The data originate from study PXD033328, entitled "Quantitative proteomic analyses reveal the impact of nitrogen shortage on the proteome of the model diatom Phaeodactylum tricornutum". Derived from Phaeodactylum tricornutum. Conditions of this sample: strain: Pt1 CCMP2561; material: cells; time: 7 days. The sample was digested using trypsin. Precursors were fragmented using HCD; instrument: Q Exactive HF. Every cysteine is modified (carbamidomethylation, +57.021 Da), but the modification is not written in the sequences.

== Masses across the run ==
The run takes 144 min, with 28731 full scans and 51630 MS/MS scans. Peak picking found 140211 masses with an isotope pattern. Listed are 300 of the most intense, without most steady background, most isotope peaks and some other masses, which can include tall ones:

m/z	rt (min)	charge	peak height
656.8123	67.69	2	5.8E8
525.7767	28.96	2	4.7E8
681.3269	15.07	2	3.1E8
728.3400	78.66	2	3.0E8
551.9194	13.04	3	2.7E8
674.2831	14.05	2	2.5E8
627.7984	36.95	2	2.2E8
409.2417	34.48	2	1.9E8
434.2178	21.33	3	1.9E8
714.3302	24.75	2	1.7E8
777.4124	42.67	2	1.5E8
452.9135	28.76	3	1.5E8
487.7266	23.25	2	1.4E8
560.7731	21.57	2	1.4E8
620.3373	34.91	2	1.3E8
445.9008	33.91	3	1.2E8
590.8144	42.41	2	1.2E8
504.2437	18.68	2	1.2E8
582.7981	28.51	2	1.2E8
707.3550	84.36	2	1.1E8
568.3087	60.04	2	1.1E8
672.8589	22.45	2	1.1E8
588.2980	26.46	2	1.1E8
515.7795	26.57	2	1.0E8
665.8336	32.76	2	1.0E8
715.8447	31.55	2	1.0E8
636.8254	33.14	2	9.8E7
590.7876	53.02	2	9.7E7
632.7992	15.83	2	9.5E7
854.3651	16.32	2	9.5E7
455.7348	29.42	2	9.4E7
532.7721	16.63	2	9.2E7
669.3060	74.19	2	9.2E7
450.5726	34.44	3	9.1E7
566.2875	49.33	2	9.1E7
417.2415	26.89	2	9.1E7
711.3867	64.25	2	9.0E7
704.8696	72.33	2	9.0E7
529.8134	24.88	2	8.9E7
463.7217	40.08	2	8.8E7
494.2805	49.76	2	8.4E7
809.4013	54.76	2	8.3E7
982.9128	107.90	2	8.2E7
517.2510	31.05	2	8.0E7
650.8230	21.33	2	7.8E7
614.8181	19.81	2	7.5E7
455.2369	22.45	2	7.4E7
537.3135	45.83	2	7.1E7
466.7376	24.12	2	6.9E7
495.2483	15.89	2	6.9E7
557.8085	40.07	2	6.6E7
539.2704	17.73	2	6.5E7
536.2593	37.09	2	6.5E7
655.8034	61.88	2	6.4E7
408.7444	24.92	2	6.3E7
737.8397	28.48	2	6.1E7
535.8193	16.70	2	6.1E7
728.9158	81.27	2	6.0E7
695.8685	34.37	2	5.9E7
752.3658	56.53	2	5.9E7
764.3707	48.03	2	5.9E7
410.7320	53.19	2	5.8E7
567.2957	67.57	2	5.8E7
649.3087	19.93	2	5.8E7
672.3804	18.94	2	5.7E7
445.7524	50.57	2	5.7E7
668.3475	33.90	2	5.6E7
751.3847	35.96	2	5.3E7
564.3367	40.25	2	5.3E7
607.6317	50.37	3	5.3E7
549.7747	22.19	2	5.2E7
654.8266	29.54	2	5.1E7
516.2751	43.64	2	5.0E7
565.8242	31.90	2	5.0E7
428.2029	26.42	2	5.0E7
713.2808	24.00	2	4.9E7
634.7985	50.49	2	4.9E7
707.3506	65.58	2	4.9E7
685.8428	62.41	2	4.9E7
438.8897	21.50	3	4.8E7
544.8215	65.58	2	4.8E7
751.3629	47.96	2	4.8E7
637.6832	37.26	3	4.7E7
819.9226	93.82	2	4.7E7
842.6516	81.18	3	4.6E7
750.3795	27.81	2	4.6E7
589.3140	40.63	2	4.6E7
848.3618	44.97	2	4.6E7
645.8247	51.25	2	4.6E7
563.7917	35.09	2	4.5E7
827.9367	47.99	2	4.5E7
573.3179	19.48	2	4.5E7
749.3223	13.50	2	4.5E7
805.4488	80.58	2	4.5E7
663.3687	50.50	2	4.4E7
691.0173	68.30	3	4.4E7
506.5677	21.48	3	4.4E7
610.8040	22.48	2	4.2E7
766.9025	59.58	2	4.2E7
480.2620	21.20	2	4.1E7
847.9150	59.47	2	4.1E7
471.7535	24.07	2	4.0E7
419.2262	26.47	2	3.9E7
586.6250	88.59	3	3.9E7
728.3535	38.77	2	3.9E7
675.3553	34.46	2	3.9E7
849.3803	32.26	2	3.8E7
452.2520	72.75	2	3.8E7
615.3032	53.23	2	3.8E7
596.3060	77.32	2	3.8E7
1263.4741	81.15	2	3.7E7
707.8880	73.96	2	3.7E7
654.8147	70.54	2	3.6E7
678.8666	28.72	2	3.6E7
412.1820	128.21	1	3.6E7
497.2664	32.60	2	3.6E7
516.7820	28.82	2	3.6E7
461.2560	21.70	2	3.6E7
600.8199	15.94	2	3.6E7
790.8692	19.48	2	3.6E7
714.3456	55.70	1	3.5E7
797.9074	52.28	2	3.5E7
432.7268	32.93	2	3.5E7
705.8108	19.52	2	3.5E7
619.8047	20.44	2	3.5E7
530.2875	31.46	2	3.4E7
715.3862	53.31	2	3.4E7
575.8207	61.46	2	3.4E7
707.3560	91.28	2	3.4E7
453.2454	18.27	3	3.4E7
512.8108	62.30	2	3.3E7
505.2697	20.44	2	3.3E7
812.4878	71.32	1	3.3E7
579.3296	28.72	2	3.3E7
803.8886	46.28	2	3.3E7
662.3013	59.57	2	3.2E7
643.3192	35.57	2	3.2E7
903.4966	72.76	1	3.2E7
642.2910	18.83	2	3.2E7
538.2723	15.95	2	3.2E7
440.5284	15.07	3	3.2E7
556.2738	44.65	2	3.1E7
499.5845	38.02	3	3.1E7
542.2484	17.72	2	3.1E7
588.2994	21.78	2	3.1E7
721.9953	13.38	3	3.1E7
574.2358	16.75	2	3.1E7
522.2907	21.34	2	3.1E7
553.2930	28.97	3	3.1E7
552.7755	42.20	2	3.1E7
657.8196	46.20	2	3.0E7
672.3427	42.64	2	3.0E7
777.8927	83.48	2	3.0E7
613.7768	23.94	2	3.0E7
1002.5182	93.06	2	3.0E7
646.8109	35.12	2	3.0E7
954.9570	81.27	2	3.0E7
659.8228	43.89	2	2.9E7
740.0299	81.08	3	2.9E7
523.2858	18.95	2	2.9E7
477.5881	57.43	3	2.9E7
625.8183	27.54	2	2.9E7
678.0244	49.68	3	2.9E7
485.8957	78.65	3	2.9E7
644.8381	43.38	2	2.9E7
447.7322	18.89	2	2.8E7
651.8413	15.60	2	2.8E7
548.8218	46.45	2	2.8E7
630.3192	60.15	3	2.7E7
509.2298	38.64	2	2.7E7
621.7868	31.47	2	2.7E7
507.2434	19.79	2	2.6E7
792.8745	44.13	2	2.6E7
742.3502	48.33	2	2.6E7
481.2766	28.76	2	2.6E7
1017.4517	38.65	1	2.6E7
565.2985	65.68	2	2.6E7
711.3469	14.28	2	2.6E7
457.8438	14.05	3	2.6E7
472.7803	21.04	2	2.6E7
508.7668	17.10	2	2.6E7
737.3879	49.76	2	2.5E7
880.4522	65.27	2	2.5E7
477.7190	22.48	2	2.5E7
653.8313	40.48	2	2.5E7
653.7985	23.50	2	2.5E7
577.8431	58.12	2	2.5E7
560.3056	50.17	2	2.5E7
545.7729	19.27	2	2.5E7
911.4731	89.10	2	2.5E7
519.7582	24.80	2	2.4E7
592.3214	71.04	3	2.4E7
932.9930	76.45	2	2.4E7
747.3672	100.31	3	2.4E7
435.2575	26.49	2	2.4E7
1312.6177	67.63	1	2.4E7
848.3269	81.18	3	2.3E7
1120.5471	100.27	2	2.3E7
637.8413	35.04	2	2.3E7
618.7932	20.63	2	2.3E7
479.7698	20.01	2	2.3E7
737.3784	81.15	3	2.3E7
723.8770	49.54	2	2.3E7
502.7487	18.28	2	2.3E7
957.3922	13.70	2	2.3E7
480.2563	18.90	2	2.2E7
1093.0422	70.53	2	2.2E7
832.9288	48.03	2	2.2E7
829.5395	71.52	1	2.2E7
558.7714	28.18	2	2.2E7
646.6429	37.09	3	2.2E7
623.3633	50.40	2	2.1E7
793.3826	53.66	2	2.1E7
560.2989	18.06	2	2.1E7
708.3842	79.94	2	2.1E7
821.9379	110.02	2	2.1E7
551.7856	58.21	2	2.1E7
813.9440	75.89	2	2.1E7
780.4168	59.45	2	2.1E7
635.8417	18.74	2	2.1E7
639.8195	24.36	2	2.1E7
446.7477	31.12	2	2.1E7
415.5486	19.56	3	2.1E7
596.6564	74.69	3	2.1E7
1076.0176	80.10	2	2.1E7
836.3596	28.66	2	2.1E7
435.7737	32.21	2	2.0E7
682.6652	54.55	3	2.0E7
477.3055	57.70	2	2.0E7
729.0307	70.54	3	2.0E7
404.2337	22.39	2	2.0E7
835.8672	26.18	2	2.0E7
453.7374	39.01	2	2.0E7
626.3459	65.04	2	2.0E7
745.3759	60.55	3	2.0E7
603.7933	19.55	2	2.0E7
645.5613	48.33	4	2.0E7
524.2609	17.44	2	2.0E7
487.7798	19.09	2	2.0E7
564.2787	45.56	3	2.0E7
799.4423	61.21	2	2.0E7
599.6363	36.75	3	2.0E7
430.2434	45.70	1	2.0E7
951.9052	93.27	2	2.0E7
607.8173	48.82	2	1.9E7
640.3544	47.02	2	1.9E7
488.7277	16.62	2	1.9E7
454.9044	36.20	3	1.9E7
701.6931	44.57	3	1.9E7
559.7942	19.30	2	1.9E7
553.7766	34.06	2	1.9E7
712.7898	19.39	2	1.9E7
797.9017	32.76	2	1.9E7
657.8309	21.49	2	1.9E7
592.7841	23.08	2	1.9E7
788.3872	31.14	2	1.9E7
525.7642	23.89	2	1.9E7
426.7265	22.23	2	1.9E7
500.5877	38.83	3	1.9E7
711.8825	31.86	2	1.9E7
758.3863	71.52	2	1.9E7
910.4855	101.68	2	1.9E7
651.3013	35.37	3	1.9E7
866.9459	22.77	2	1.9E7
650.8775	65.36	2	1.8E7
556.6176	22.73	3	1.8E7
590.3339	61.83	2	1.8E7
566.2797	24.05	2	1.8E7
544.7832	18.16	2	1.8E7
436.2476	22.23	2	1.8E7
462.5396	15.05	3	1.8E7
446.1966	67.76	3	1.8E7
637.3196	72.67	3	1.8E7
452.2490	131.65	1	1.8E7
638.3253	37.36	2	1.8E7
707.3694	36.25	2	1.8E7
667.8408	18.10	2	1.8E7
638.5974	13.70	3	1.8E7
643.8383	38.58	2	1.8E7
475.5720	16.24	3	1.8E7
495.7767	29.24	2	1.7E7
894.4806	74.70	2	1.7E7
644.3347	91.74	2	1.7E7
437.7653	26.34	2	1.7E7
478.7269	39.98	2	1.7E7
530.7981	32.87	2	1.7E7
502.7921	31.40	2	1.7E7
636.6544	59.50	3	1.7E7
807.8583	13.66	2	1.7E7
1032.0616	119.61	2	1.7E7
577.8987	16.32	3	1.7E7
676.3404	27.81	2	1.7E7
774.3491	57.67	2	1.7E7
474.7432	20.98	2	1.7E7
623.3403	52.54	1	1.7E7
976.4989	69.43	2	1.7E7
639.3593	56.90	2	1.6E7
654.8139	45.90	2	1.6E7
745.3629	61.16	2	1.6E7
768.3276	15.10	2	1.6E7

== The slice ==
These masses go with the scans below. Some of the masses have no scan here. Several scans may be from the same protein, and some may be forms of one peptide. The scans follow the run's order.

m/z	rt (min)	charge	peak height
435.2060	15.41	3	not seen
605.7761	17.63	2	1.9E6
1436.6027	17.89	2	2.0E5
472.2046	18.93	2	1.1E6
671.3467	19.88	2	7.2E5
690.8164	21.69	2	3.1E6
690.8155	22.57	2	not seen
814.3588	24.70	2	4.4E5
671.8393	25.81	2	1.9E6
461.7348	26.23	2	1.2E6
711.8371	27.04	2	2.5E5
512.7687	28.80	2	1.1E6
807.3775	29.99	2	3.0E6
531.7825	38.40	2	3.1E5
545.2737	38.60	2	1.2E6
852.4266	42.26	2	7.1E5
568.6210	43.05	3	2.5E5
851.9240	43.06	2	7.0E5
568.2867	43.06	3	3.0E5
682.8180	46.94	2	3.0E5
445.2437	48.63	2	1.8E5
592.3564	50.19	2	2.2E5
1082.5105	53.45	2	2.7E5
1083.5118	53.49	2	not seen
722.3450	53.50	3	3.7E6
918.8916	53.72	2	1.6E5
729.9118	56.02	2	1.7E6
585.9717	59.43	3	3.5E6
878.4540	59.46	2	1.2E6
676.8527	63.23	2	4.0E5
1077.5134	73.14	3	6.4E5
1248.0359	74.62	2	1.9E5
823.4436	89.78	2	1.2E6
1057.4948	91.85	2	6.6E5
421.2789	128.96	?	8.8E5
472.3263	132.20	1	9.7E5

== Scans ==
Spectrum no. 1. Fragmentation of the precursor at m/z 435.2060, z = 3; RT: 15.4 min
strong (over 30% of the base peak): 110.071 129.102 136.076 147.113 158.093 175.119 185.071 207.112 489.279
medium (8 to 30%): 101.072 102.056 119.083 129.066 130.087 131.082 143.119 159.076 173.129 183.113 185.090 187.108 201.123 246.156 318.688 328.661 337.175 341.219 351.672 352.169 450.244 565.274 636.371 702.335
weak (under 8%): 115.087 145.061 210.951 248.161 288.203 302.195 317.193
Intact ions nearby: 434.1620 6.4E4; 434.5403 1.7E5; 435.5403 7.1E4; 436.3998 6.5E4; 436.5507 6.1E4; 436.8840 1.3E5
Putative IDs: {"TQSGDIHDQFR": "90%"}
Ions assigned:
175.119 → y(1)
450.244 → y(3)
565.274 → y(4)
702.335 → y(5)
351.672 → y(5)^2+
158.093 → y(1)-17
101.072 → immonium Q
110.071 → immonium H

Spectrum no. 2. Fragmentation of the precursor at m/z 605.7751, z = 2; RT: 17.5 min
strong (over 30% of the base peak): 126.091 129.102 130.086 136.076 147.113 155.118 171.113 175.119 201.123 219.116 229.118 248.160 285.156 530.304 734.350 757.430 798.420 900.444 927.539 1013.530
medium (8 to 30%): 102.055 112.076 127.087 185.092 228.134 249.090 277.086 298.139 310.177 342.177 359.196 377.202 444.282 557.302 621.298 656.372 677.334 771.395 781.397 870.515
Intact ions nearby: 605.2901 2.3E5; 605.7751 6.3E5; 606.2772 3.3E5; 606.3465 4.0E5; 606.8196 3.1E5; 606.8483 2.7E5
Putative IDs: {"M(ox)ESLGPCSSVK": "90%"}
Ions assigned:
147.113 → y(1)
677.334 → y(6)
734.350 → y(7)
277.086 → b(2)
129.102 → y(1)-18
130.086 → y(1)-17
249.090 → a(2)
102.055 → immonium E

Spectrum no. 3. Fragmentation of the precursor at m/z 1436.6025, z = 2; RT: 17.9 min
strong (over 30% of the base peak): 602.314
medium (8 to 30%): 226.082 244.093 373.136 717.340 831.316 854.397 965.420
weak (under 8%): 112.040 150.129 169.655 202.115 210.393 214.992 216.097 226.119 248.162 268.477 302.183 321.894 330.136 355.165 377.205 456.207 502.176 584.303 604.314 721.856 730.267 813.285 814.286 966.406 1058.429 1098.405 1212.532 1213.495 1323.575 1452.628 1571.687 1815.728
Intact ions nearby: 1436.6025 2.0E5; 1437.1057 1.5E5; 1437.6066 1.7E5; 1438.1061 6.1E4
Putative IDs: {"(ac)-SNEENNTNIDETQETEQHDPQETK": "99%"}
Ions assigned:
248.162 → y(2)
377.205 → y(3)
602.314 → y(5)
717.340 → y(6)
854.397 → y(7)
1212.532 → y(10)
244.093 → b(2)
373.136 → b(3)
502.176 → b(4)
730.267 → b(6)
831.316 → b(7)
1058.429 → b(9)
584.303 → y(5)-18
965.420 → y(8)-17
1323.575 → y(11)-18
1452.628 → y(12)-17
226.082 → b(2)-18
814.286 → b(7)-17
216.097 → a(2)
226.119 → internal-PQ
456.207 → internal-PQET

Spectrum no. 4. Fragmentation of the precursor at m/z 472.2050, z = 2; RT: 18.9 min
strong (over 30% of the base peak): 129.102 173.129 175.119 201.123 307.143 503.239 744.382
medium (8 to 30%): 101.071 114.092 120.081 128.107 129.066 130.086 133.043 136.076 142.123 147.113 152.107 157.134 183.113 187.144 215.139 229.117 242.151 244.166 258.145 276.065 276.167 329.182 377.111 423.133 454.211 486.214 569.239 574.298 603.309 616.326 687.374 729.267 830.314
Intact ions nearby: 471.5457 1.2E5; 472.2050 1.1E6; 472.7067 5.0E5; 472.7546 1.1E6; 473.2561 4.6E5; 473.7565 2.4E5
Putative IDs: {"LTCDFCK": "99%"}
Ions assigned:
147.113 → y(1)
307.143 → y(2)
454.211 → y(3)
569.239 → y(4)
729.267 → y(5)
830.314 → y(6)
215.139 → b(2)
129.102 → y(1)-18
130.086 → y(1)-17
187.144 → a(2)
377.111 → internal-TCD
423.133 → internal-CDF
120.081 → immonium F
133.043 → immonium C(cam)

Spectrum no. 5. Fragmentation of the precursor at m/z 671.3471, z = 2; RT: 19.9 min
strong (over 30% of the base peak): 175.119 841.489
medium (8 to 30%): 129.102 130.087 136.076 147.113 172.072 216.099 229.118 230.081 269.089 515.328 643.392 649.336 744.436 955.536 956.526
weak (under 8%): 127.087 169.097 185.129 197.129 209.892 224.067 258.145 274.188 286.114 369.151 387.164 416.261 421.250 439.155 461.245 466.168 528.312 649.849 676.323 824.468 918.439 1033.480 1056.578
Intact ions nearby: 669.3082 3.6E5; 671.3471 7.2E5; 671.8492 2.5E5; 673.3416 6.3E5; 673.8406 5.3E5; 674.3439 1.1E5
Putative IDs: {"NGNTNPTGAVAAVR": "99%"}
Ions assigned:
175.119 → y(1)
274.188 → y(2)
416.261 → y(4)
515.328 → y(5)
643.392 → y(7)
744.436 → y(8)
841.489 → y(9)
421.250 → y(9)^2+
955.536 → y(10)
1056.578 → y(11)
172.072 → b(2)
286.114 → b(3)
387.164 → b(4)
824.468 → y(9)-17
269.089 → b(3)-17
369.151 → b(4)-18
216.099 → internal-NT

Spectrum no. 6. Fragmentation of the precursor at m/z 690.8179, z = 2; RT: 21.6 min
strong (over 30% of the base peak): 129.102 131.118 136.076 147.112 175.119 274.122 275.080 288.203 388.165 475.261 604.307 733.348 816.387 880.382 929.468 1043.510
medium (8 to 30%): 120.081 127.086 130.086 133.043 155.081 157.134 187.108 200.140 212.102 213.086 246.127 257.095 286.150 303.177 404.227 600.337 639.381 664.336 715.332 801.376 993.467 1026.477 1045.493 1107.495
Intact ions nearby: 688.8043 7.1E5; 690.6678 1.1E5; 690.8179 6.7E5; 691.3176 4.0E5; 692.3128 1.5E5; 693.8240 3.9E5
Putative IDs: {"LCNLM(ox)EEATQR": "99%"}
Ions assigned:
175.119 → y(1)
303.177 → y(2)
404.227 → y(3)
475.261 → y(4)
604.307 → y(5)
733.348 → y(6)
880.382 → y(7)
993.467 → y(8)
274.122 → b(2)
388.165 → b(3)
286.150 → y(2)-17
715.332 → y(6)-18
816.387 → y(7)-64
929.468 → y(8)-64
1043.510 → y(9)-64
246.127 → a(2)
133.043 → immonium C(cam)

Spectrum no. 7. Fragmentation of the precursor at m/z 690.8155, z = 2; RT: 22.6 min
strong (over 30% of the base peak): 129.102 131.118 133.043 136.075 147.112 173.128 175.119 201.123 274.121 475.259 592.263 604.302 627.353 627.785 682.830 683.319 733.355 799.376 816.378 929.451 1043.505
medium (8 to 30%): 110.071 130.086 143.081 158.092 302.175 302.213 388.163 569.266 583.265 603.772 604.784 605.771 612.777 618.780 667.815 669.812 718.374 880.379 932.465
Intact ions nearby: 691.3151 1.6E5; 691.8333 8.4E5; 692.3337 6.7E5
Same precursor as scan 6. The peaks in common include that scan's b(2), b(3), y(1), y(4), y(5), y(6) and y(7).
Putative IDs: {"LCNLM(ox)EEATQR": "99%"}
Ions assigned:
175.119 → y(1)
475.259 → y(4)
604.302 → y(5)
733.355 → y(6)
880.379 → y(7)
274.121 → b(2)
388.163 → b(3)
158.092 → y(1)-17
816.378 → y(7)-64
1043.505 → y(9)-64
133.043 → immonium C(cam)

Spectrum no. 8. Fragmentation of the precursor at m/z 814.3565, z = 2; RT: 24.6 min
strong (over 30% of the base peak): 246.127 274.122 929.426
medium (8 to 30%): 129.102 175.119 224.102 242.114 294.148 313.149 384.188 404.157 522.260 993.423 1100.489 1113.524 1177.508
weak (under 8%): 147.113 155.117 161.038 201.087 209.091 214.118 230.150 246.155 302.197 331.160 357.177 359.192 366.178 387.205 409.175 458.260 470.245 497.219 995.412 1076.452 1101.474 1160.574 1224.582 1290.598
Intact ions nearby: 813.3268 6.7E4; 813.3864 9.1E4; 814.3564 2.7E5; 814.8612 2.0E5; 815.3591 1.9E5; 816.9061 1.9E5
Putative IDs: {"CILTM(ox)PEQM(ox)STER": "55%"}
Ions assigned:
175.119 → y(1)
993.423 → y(8)
497.219 → y(8)^2+
274.122 → b(2)
387.205 → b(3)
929.426 → y(8)-64
1177.508 → y(10)-64
1290.598 → y(11)-64
470.245 → b(4)-18
246.127 → a(2)

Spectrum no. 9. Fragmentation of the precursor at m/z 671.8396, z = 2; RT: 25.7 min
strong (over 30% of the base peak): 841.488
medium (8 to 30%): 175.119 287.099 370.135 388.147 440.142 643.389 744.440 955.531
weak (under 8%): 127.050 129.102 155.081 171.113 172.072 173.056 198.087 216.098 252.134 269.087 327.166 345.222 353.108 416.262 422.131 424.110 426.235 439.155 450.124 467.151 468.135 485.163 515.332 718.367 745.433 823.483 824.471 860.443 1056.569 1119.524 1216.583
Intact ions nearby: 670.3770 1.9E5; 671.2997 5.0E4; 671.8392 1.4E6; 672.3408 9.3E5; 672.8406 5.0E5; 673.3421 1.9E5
Compared with scan 5, the neutral mass is about 0.99 Da heavier. Recurring here: that scan's y(1), y(4), y(5), y(7), y(8), y(9), y(10) and y(11). Moved by the same mass: that scan's b(2) to 173.056, b(3) to 287.099, b(4) to 388.147.
Putative IDs: {"N(deam)GNTNPTGAVAAVR": "85%", "NGN(deam)TNPTGAVAAVR": "10%"}
Ions assigned (top candidate):
175.119 → y(1)
345.222 → y(3)
416.262 → y(4)
515.332 → y(5)
643.389 → y(7)
744.440 → y(8)
841.488 → y(9)
955.531 → y(10)
1056.569 → y(11)
173.056 → b(2)
287.099 → b(3)
388.147 → b(4)
823.483 → y(9)-18
824.471 → y(9)-17
269.087 → b(3)-18
370.135 → b(4)-18
485.163 → b(5)-17
171.113 → internal-AV
172.072 → internal-GN
198.087 → internal-NT-18
216.098 → internal-NT
327.166 → internal-PTGA
426.235 → internal-PTGAV

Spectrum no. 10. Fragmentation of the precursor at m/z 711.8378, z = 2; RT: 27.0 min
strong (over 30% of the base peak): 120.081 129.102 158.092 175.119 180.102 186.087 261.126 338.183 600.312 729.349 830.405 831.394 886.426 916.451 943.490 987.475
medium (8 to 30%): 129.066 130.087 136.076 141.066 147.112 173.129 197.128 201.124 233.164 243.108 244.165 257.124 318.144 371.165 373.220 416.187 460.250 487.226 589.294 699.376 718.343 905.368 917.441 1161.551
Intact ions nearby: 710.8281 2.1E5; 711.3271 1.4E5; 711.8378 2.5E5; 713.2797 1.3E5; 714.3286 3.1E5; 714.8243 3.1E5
Putative IDs: {"IM(ox)FQPAEEGGAGAK at M+1": "90%"}
Ions assigned:
147.112 → y(1)
460.250 → y(6)
589.294 → y(7)
886.426 → y(10)
1161.551 → y(12)
261.126 → b(2)
129.102 → y(1)-18
130.087 → y(1)-17
201.124 → y(2)-17
197.128 → b(2)-64
186.087 → internal-GGA
243.108 → internal-GGAG
257.124 → internal-GAGA
120.081 → immonium F

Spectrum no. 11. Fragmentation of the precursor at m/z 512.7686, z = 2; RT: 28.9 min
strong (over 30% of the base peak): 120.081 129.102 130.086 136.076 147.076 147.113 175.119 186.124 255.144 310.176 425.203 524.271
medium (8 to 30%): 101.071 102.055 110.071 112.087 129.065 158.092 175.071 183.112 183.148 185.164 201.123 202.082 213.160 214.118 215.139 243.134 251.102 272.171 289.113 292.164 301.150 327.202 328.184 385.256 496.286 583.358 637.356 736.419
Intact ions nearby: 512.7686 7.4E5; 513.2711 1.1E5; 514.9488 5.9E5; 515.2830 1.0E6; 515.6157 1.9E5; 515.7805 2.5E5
Putative IDs: {"SSNVLVDYK": "99%"}
Ions assigned:
147.113 → y(1)
310.176 → y(2)
425.203 → y(3)
524.271 → y(4)
637.356 → y(5)
736.419 → y(6)
175.071 → b(2)
289.113 → b(3)
129.102 → y(1)-18
130.086 → y(1)-17
292.164 → y(2)-18
147.076 → a(2)
185.164 → internal-VL-28
186.124 → internal-NV-28
202.082 → internal-SN
213.160 → internal-VL
214.118 → internal-NV
301.150 → internal-SNV
327.202 → internal-NVL
328.184 → internal-LVD
136.076 → immonium Y

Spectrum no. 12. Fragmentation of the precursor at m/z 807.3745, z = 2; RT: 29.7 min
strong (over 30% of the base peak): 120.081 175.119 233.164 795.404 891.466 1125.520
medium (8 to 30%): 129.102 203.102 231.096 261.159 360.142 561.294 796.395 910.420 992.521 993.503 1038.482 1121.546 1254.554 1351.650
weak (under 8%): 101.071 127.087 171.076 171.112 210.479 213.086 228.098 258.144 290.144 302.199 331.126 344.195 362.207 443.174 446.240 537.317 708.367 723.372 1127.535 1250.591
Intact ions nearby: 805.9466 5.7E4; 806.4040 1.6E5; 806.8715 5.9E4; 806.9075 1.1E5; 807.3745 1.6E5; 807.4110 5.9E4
Putative IDs: {"IGSTESQDSFATVDR at M+1": "99%"}
Ions assigned:
175.119 → y(1)
290.144 → y(2)
561.294 → y(5)
708.367 → y(6)
795.404 → y(7)
910.420 → y(8)
1038.482 → y(9)
1125.520 → y(10)
1254.554 → y(11)
171.112 → b(2)
258.144 → b(3)
331.126 → internal-SQD
101.071 → immonium Q
120.081 → immonium F

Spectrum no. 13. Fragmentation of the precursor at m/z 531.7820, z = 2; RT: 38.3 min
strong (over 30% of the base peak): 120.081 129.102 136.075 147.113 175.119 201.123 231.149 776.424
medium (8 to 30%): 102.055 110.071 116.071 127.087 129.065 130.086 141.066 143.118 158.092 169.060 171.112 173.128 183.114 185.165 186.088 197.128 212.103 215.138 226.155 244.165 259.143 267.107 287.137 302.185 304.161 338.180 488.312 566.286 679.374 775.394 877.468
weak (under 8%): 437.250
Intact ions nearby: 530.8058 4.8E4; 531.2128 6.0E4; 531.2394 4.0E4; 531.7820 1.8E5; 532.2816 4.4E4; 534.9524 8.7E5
Putative IDs: {"GQTPLEYVR": "99%"}
Ions assigned:
175.119 → y(1)
437.250 → y(3)
566.286 → y(4)
679.374 → y(5)
776.424 → y(6)
877.468 → y(7)
186.088 → b(2)
287.137 → b(3)
169.060 → b(2)-17
158.092 → a(2)
259.143 → a(3)
102.055 → immonium E
136.075 → immonium Y

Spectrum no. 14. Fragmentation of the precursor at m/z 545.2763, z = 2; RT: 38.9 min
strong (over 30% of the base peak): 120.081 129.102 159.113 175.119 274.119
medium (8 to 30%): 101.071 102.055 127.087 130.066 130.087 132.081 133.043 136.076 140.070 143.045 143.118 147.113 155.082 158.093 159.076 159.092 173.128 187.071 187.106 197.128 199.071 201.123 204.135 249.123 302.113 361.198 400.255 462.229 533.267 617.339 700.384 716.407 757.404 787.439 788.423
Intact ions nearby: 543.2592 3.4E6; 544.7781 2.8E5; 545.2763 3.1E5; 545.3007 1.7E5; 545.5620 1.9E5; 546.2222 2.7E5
Putative IDs: {"ETTGPEIWR at M+1": "99%"}
Ions assigned:
175.119 → y(1)
361.198 → y(2)
700.384 → y(5)
757.404 → y(6)
158.093 → y(1)-17
102.055 → a(1)
159.092 → immonium W

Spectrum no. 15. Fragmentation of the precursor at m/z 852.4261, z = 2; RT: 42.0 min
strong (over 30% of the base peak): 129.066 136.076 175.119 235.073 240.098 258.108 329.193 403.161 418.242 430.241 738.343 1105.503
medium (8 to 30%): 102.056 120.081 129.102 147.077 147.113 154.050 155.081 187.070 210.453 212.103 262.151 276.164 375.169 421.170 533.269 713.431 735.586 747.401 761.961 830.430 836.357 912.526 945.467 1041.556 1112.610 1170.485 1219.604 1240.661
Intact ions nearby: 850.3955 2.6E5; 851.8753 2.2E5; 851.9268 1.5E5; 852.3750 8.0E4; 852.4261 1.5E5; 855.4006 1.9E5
Putative IDs: {"SM(ox)IDQAEQAGLITPGR at M+1": "99%"}
Ions assigned:
175.119 → y(1)
329.193 → y(3)
430.241 → y(4)
713.431 → y(7)
912.526 → y(9)
1112.610 → y(11)
1240.661 → y(12)
235.073 → b(2)
102.056 → immonium E

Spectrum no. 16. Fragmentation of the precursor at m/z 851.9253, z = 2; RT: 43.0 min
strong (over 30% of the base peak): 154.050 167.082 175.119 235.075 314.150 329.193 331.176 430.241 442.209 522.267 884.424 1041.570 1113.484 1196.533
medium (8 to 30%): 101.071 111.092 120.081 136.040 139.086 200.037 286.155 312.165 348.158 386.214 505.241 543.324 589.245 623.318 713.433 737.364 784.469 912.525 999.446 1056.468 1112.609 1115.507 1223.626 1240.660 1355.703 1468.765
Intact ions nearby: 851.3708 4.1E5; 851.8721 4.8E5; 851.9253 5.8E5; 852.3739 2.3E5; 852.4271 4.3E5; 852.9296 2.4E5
Putative IDs: {"SM(ox)IDQAEQAGLITPGR": "99%"}
Ions assigned:
175.119 → y(1)
329.193 → y(3)
430.241 → y(4)
543.324 → y(5)
713.433 → y(7)
784.469 → y(8)
912.525 → y(9)
1041.570 → y(10)
1112.609 → y(11)
1240.660 → y(12)
1355.703 → y(13)
1468.765 → y(14)
235.075 → b(2)
348.158 → b(3)
312.165 → y(3)-17
1223.626 → y(12)-17
101.071 → immonium Q

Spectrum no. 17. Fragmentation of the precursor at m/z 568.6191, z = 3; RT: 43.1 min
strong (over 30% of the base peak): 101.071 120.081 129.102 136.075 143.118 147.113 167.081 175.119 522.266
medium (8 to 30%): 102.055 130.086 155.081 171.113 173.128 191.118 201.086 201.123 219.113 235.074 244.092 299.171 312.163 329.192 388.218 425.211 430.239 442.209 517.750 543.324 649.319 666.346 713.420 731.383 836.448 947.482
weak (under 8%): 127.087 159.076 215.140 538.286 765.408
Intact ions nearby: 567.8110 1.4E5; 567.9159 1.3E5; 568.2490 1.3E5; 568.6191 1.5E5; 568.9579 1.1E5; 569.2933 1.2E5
Putative IDs: {"SM(ox)IDQAEQAGLITPGR at M+1": "90%"}
Ions assigned:
175.119 → y(1)
329.192 → y(3)
430.239 → y(4)
543.324 → y(5)
235.074 → b(2)
312.163 → y(3)-17
101.071 → immonium Q
102.055 → immonium E

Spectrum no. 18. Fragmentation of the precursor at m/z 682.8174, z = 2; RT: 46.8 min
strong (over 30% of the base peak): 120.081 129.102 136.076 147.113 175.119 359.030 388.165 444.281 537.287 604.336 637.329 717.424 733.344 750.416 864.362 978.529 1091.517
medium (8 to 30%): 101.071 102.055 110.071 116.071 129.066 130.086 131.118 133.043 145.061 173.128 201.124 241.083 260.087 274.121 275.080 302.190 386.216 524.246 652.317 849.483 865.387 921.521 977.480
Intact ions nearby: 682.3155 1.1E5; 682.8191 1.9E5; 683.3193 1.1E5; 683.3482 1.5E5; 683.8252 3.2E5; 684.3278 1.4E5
Against scan 7, this peptide measures about 16.00 Da lighter. Recurring here: scan 7's b(2), b(3), y(1) and y(6).
Putative IDs: {"LCNLMEEATQR": "90%"}
Ions assigned:
175.119 → y(1)
733.344 → y(6)
977.480 → y(8)
1091.517 → y(9)
274.121 → b(2)
388.165 → b(3)
386.216 → y(3)-18
101.071 → immonium Q
102.055 → immonium E
133.043 → immonium C(cam)

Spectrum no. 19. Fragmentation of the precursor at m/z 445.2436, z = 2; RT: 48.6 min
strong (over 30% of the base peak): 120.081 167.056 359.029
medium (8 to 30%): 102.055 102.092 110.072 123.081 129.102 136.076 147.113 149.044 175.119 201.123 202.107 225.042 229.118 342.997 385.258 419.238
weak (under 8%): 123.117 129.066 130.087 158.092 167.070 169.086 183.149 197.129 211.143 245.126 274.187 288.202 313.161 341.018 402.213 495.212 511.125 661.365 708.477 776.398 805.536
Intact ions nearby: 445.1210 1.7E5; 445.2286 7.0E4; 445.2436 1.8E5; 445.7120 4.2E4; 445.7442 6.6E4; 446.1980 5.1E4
Putative IDs: {"LDEIPFR": "75%"}
Ions assigned:
175.119 → y(1)
419.238 → y(3)
661.365 → y(5)
776.398 → y(6)
229.118 → b(2)
158.092 → y(1)-17
402.213 → y(3)-17
201.123 → a(2)
102.055 → immonium E
120.081 → immonium F

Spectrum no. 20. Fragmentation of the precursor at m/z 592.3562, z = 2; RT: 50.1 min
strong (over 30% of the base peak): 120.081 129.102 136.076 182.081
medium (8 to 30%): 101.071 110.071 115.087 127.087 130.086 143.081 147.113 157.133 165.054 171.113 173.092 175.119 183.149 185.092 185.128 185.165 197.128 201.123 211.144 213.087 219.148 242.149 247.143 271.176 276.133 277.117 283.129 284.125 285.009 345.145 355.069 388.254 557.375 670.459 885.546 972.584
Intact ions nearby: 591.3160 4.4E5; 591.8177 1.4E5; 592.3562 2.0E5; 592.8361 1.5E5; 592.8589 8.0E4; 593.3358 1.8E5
Putative IDs: {"AAVLQEAILQK": "90%"}
Ions assigned:
147.113 → y(1)
388.254 → y(3)
143.081 → b(2)
242.149 → b(3)
129.102 → y(1)-18
130.086 → y(1)-17
115.087 → a(2)
101.071 → immonium Q
Probably co-isolated: DPSSQIILVGR (2+, m/z 592.84): y(1) 175.119, b(2) 213.087, y(5) 557.375, y(6) 670.459, y(8) 885.546, y(9) 972.584

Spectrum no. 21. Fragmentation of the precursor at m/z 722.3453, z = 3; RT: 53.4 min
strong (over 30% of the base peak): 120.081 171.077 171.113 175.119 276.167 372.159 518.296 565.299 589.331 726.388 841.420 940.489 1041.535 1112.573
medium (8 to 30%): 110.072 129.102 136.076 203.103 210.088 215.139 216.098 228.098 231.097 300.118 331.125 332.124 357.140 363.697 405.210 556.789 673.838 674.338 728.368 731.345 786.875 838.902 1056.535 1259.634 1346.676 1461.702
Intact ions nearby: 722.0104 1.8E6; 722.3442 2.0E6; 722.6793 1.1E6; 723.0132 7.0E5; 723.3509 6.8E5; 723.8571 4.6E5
Putative IDs: {"IGSTESQDSFATVDHAIETR at M+1": "99%"}
Ions assigned:
175.119 → y(1)
276.167 → y(2)
405.210 → y(3)
518.296 → y(4)
589.331 → y(5)
726.388 → y(6)
363.697 → y(6)^2+
841.420 → y(7)
940.489 → y(8)
1041.535 → y(9)
1112.573 → y(10)
556.789 → y(10)^2+
1259.634 → y(11)
1346.676 → y(12)
673.838 → y(12)^2+
1461.702 → y(13)
731.345 → y(13)^2+
838.902 → y(15)^2+
171.113 → b(2)
786.875 → y(14)-17^2+
203.103 → internal-TE-28
216.098 → internal-SQ
231.097 → internal-TE
331.125 → internal-SQD
110.072 → immonium H
120.081 → immonium F
674.338 → y(12)^2+ M+1

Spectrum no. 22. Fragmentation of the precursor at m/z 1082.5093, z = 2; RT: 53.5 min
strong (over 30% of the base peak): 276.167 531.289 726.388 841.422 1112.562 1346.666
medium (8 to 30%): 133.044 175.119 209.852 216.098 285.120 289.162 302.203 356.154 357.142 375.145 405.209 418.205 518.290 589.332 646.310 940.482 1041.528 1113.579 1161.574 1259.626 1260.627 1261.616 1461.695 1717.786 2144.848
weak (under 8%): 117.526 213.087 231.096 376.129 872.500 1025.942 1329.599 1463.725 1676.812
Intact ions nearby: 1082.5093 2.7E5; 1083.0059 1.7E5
Putative IDs: {"IGSTESQDSFATVDHAIETR": "99%"}
Ions assigned:
175.119 → y(1)
276.167 → y(2)
405.209 → y(3)
518.290 → y(4)
589.332 → y(5)
726.388 → y(6)
841.422 → y(7)
940.482 → y(8)
1041.528 → y(9)
1112.562 → y(10)
1259.626 → y(11)
1346.666 → y(12)
1461.695 → y(13)
1676.812 → y(15)
213.087 → internal-TE-18
216.098 → internal-SQ
231.096 → internal-TE
1260.627 → y(11) M+1

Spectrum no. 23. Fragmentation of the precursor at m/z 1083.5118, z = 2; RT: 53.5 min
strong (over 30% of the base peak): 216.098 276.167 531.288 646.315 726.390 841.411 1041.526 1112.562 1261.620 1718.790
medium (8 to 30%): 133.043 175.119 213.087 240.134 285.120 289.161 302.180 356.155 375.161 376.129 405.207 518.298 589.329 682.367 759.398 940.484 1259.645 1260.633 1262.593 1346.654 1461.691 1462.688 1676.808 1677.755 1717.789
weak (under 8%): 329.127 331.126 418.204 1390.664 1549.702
Putative IDs: {"IGSTESQDSFATVDHAIETR at M+2": "98%"}
Ions assigned:
175.119 → y(1)
276.167 → y(2)
405.207 → y(3)
518.298 → y(4)
589.329 → y(5)
726.390 → y(6)
841.411 → y(7)
940.484 → y(8)
1041.526 → y(9)
1112.562 → y(10)
1259.645 → y(11)
1346.654 → y(12)
1461.691 → y(13)
1676.808 → y(15)
240.134 → b(3)-18
216.098 → internal-SQ
331.126 → internal-SQD
1462.688 → y(13) M+1

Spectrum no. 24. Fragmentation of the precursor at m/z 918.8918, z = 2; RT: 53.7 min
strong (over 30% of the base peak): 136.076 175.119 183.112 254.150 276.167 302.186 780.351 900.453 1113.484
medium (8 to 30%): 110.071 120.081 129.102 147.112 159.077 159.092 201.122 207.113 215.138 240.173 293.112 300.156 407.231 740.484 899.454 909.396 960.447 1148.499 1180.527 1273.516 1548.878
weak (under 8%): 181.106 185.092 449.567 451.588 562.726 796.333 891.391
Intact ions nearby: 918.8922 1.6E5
Putative IDs: {"LSAYECGFEPYEDTR": "99%"}
Ions assigned:
175.119 → y(1)
276.167 → y(2)
780.351 → y(6)
909.396 → y(7)
1113.484 → y(9)
1273.516 → y(10)
201.122 → b(2)
891.391 → y(7)-18
183.112 → b(2)-18
254.150 → b(3)-18
159.077 → internal-SA
293.112 → internal-YE
120.081 → immonium F
136.076 → immonium Y

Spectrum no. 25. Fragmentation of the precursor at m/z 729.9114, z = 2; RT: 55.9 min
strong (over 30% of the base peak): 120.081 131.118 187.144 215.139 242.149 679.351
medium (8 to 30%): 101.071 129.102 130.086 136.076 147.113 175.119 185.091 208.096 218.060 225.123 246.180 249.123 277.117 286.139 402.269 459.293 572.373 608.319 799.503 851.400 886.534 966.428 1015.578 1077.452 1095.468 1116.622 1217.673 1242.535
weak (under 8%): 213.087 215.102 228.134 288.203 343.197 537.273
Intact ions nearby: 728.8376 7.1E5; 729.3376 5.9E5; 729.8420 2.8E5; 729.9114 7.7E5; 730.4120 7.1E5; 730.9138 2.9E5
Putative IDs: {"LQTTESGGILGGVVK": "99%"}
Ions assigned:
147.113 → y(1)
246.180 → y(2)
402.269 → y(4)
459.293 → y(5)
572.373 → y(6)
799.503 → y(9)
886.534 → y(10)
1015.578 → y(11)
1116.622 → y(12)
1217.673 → y(13)
242.149 → b(2)
343.197 → b(3)
129.102 → y(1)-18
130.086 → y(1)-17
225.123 → b(2)-17
228.134 → internal-GGI
101.071 → immonium Q

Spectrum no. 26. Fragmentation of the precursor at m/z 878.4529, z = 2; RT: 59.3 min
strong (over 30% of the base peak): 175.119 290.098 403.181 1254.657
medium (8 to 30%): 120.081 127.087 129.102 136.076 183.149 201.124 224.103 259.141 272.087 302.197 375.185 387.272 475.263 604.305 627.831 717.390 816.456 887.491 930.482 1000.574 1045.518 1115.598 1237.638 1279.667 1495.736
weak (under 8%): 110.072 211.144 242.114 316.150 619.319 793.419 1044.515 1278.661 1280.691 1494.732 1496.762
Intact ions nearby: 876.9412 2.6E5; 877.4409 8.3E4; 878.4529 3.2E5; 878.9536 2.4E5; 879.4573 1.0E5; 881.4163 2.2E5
Putative IDs: {"SSDLVPLNHQYDVLR": "99%"}
Ions assigned:
175.119 → y(1)
387.272 → y(3)
793.419 → y(6)
930.482 → y(7)
1044.515 → y(8)
1254.657 → y(10)
627.831 → y(10)^2+
290.098 → b(3)
403.181 → b(4)
1237.638 → y(10)-17
619.319 → y(10)-17^2+
272.087 → b(3)-18
375.185 → a(4)
183.149 → internal-PL-28
211.144 → internal-PL
316.150 → internal-SDL
110.072 → immonium H
136.076 → immonium Y

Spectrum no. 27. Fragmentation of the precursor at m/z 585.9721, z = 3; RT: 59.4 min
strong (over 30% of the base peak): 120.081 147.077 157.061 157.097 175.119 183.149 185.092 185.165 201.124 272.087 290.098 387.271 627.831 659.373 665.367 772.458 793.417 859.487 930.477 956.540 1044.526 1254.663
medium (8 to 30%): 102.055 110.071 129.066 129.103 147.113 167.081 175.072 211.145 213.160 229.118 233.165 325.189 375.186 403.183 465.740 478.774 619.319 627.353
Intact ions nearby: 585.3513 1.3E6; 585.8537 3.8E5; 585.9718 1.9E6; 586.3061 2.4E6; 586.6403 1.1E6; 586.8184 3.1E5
The same neutral mass as scan 26, in a different charge state and at about the same time. Shared peaks include that scan's b(4), y(1), y(3), y(6), y(7), y(8), y(10) and y(10)^2+.
Putative IDs: {"SSDLVPLNHQYDVLR": "99%"}
Ions assigned:
175.119 → y(1)
387.271 → y(3)
665.367 → y(5)
793.417 → y(6)
930.477 → y(7)
465.740 → y(7)^2+
1044.526 → y(8)
1254.663 → y(10)
627.831 → y(10)^2+
175.072 → b(2)
290.098 → b(3)
403.183 → b(4)
619.319 → y(10)-17^2+
157.061 → b(2)-18
272.087 → b(3)-18
147.077 → a(2)
375.186 → a(4)
183.149 → internal-PL-28
201.124 → internal-DL-28
211.145 → internal-PL
229.118 → internal-DL
325.189 → internal-PLN
110.071 → immonium H
Probably co-isolated: VLPSIGNEVLK (2+, m/z 584.85): y(1) 147.113, b(2) 213.160, y(6) 659.373, y(7) 772.458, y(8) 859.487, y(9) 956.540

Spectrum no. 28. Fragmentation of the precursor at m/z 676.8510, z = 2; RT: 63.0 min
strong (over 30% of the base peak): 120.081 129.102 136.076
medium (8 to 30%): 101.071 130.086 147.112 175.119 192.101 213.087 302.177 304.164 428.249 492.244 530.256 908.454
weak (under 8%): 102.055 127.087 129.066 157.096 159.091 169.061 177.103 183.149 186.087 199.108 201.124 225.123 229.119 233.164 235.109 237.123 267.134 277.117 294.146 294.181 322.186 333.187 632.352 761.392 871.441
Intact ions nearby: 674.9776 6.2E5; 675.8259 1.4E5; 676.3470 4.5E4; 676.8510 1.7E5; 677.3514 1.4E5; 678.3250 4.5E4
Putative IDs: {"VGFLDTNLPTM(ox)K at M+1": "60%"}
Ions assigned:
147.112 → y(1)
294.146 → y(2)
492.244 → y(4)
157.096 → b(2)
304.164 → b(3)
130.086 → y(1)-17
277.117 → y(2)-17
428.249 → y(4)-64
871.441 → y(8)-64
129.102 → a(2)
199.108 → internal-PT
201.124 → internal-LD-28
229.119 → internal-LD
120.081 → immonium F

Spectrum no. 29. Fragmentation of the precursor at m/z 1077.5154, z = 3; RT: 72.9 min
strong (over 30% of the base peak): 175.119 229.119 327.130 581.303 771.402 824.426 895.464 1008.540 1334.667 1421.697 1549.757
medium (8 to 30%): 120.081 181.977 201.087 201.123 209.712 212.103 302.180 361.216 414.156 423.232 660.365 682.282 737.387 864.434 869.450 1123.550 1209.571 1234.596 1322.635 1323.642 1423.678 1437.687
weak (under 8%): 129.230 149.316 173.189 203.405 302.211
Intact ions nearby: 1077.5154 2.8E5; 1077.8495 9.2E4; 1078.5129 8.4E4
Putative IDs: no reliable match

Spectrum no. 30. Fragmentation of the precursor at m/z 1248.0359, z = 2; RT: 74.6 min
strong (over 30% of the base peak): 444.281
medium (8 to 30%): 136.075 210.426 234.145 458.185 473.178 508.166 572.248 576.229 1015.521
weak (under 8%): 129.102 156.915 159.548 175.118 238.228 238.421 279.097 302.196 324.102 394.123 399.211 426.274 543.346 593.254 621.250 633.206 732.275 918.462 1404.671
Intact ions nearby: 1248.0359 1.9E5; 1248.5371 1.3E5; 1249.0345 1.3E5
Putative IDs: {"YDDNIYCFASACPSCQVPLSK": "99%"}
Ions assigned:
234.145 → y(2)
444.281 → y(4)
543.346 → y(5)
918.462 → y(8)
1015.521 → y(9)
279.097 → b(2)
394.123 → b(3)
508.166 → b(4)
621.250 → b(5)
129.102 → y(1)-18
426.274 → y(4)-18
593.254 → a(5)
324.102 → internal-YC
458.185 → internal-DDNI
473.178 → internal-PSCQ
572.248 → internal-PSCQV
136.075 → immonium Y

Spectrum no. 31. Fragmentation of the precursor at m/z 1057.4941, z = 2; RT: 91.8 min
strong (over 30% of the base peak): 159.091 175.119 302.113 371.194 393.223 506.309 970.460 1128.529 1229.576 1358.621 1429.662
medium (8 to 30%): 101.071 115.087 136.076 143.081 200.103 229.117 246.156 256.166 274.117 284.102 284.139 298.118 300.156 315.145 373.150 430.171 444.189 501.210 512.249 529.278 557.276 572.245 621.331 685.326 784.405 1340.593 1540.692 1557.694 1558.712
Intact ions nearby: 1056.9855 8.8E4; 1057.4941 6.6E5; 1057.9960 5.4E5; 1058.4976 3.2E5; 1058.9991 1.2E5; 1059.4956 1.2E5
Putative IDs: {"AAIDWQAETASGEYDIFAR": "99%"}
Ions assigned:
175.119 → y(1)
246.156 → y(2)
393.223 → y(3)
506.309 → y(4)
621.331 → y(5)
784.405 → y(6)
970.460 → y(8)
1128.529 → y(10)
1229.576 → y(11)
1358.621 → y(12)
1429.662 → y(13)
143.081 → b(2)
256.166 → b(3)
371.194 → b(4)
557.276 → b(5)
685.326 → b(6)
1340.593 → y(12)-18
1540.692 → y(14)-17
115.087 → a(2)
529.278 → a(5)
200.103 → internal-QA
229.117 → internal-ID
274.117 → internal-DW-28
300.156 → internal-AID
302.113 → internal-DW
315.145 → internal-WQ
430.171 → internal-DWQ
501.210 → internal-DWQA
101.071 → immonium Q
136.076 → immonium Y
159.091 → immonium W

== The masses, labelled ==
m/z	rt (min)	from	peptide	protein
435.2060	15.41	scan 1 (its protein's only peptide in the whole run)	TQSGDIHDQFR	GOLD domain-containing protein (A0A8J9STV0) (rests on one peptide)
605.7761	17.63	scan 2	M(ox)ESLGPCSSVK	Cysteine synthase (A0A8J9SCQ1)
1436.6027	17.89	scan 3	(ac)-SNEENNTNIDETQETEQHDPQETK	Uncharacterized protein (B7GDW4)
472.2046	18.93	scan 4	LTCDFCK	Uncharacterized protein (A0A8J9T042)
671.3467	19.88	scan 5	NGNTNPTGAVAAVR	Uncharacterized protein (A0A8J9T042)
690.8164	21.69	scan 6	LCNLM(ox)EEATQR	Uncharacterized protein (B7GDW4)
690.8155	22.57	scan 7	LCNLM(ox)EEATQR	Uncharacterized protein (B7GDW4)
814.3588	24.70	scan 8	CILTM(ox)PEQM(ox)STER (uncertain)	Cysteine synthase (A0A8J9SCQ1), if the peptide is right
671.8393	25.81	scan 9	N(deam)GNTNPTGAVAAVR (site uncertain)	Uncharacterized protein (A0A8J9T042)
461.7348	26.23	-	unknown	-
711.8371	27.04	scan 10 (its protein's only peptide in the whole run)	IM(ox)FQPAEEGGAGAK at M+1	Peptidase M20 dimerisation domain-containing protein (A0A8J9X2R5) (rests on one peptide)
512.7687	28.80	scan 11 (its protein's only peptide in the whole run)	SSNVLVDYK	Nudix hydrolase domain-containing protein (A0A8J9S1Z1) (rests on one peptide)
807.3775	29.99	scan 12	IGSTESQDSFATVDR at M+1	Uncharacterized protein (B7GDW4)
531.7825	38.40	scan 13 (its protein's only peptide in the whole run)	GQTPLEYVR	ANK_REP_REGION domain-containing protein (A0A8J9SV26) (rests on one peptide)
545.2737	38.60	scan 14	ETTGPEIWR at M+1	Cysteine synthase (A0A8J9SCQ1)
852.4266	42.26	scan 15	SM(ox)IDQAEQAGLITPGR at M+1	Cysteine synthase (A0A8J9SCQ1)
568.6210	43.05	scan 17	SM(ox)IDQAEQAGLITPGR at M+1	Cysteine synthase (A0A8J9SCQ1)
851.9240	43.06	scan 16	SM(ox)IDQAEQAGLITPGR	Cysteine synthase (A0A8J9SCQ1)
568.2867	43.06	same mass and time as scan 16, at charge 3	SM(ox)IDQAEQAGLITPGR	Cysteine synthase (A0A8J9SCQ1)
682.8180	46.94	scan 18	LCNLMEEATQR	Uncharacterized protein (B7GDW4)
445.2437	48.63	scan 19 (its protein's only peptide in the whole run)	LDEIPFR (uncertain)	Uncharacterized protein (B7FT44), if the peptide is right (rests on one peptide)
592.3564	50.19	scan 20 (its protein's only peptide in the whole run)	AAVLQEAILQK	E3 ubiquitin protein ligase (B7GE72) (rests on one peptide)
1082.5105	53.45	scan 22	IGSTESQDSFATVDHAIETR	a variant or close relative of Uncharacterized protein (B7GDW4)
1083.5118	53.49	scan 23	IGSTESQDSFATVDHAIETR at M+2	a variant or close relative of Uncharacterized protein (B7GDW4)
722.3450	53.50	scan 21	IGSTESQDSFATVDHAIETR at M+1	a variant or close relative of Uncharacterized protein (B7GDW4)
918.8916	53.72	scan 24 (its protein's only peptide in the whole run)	LSAYECGFEPYEDTR	nad3 (rests on one peptide)
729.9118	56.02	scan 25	LQTTESGGILGGVVK	Uncharacterized protein (A0A8J9T042)
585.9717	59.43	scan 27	SSDLVPLNHQYDVLR	Uncharacterized protein (B7GDW4)
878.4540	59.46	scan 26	SSDLVPLNHQYDVLR	Uncharacterized protein (B7GDW4)
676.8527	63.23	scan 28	VGFLDTNLPTM(ox)K at M+1 (uncertain)	Uncharacterized protein (A0A8J9T042), if the peptide is right
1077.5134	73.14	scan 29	unknown	-
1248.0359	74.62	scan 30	YDDNIYCFASACPSCQVPLSK	Uncharacterized protein (A0A8J9T042)
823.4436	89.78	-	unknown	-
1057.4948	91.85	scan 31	AAIDWQAETASGEYDIFAR	Uncharacterized protein (B7GDW4)
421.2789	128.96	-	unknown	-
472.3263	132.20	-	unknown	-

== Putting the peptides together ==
- Scans 2, 14, 15, 16 and 17: 3 peptides of Cysteine synthase (PTTT1_LOCUS454, A0A8J9SCQ1). These scans cover residues 42-52, 58-73 and 166-174 of its 342 residues. Scan 8 may belong here too.
- Scans 3, 6, 7, 12, 18, 21, 22, 23, 26, 27 and 31: 6 peptides of Uncharacterized protein (PHATRDRAFT_50366, B7GDW4) or of its close relatives.
- Scans 4, 5, 9, 25 and 30: 4 peptides of Uncharacterized protein (PTTT1_LOCUS33280, A0A8J9T042). These scans cover residues 39-73, 90-96 and 107-121 of its 149 residues. Scan 28 may belong here too.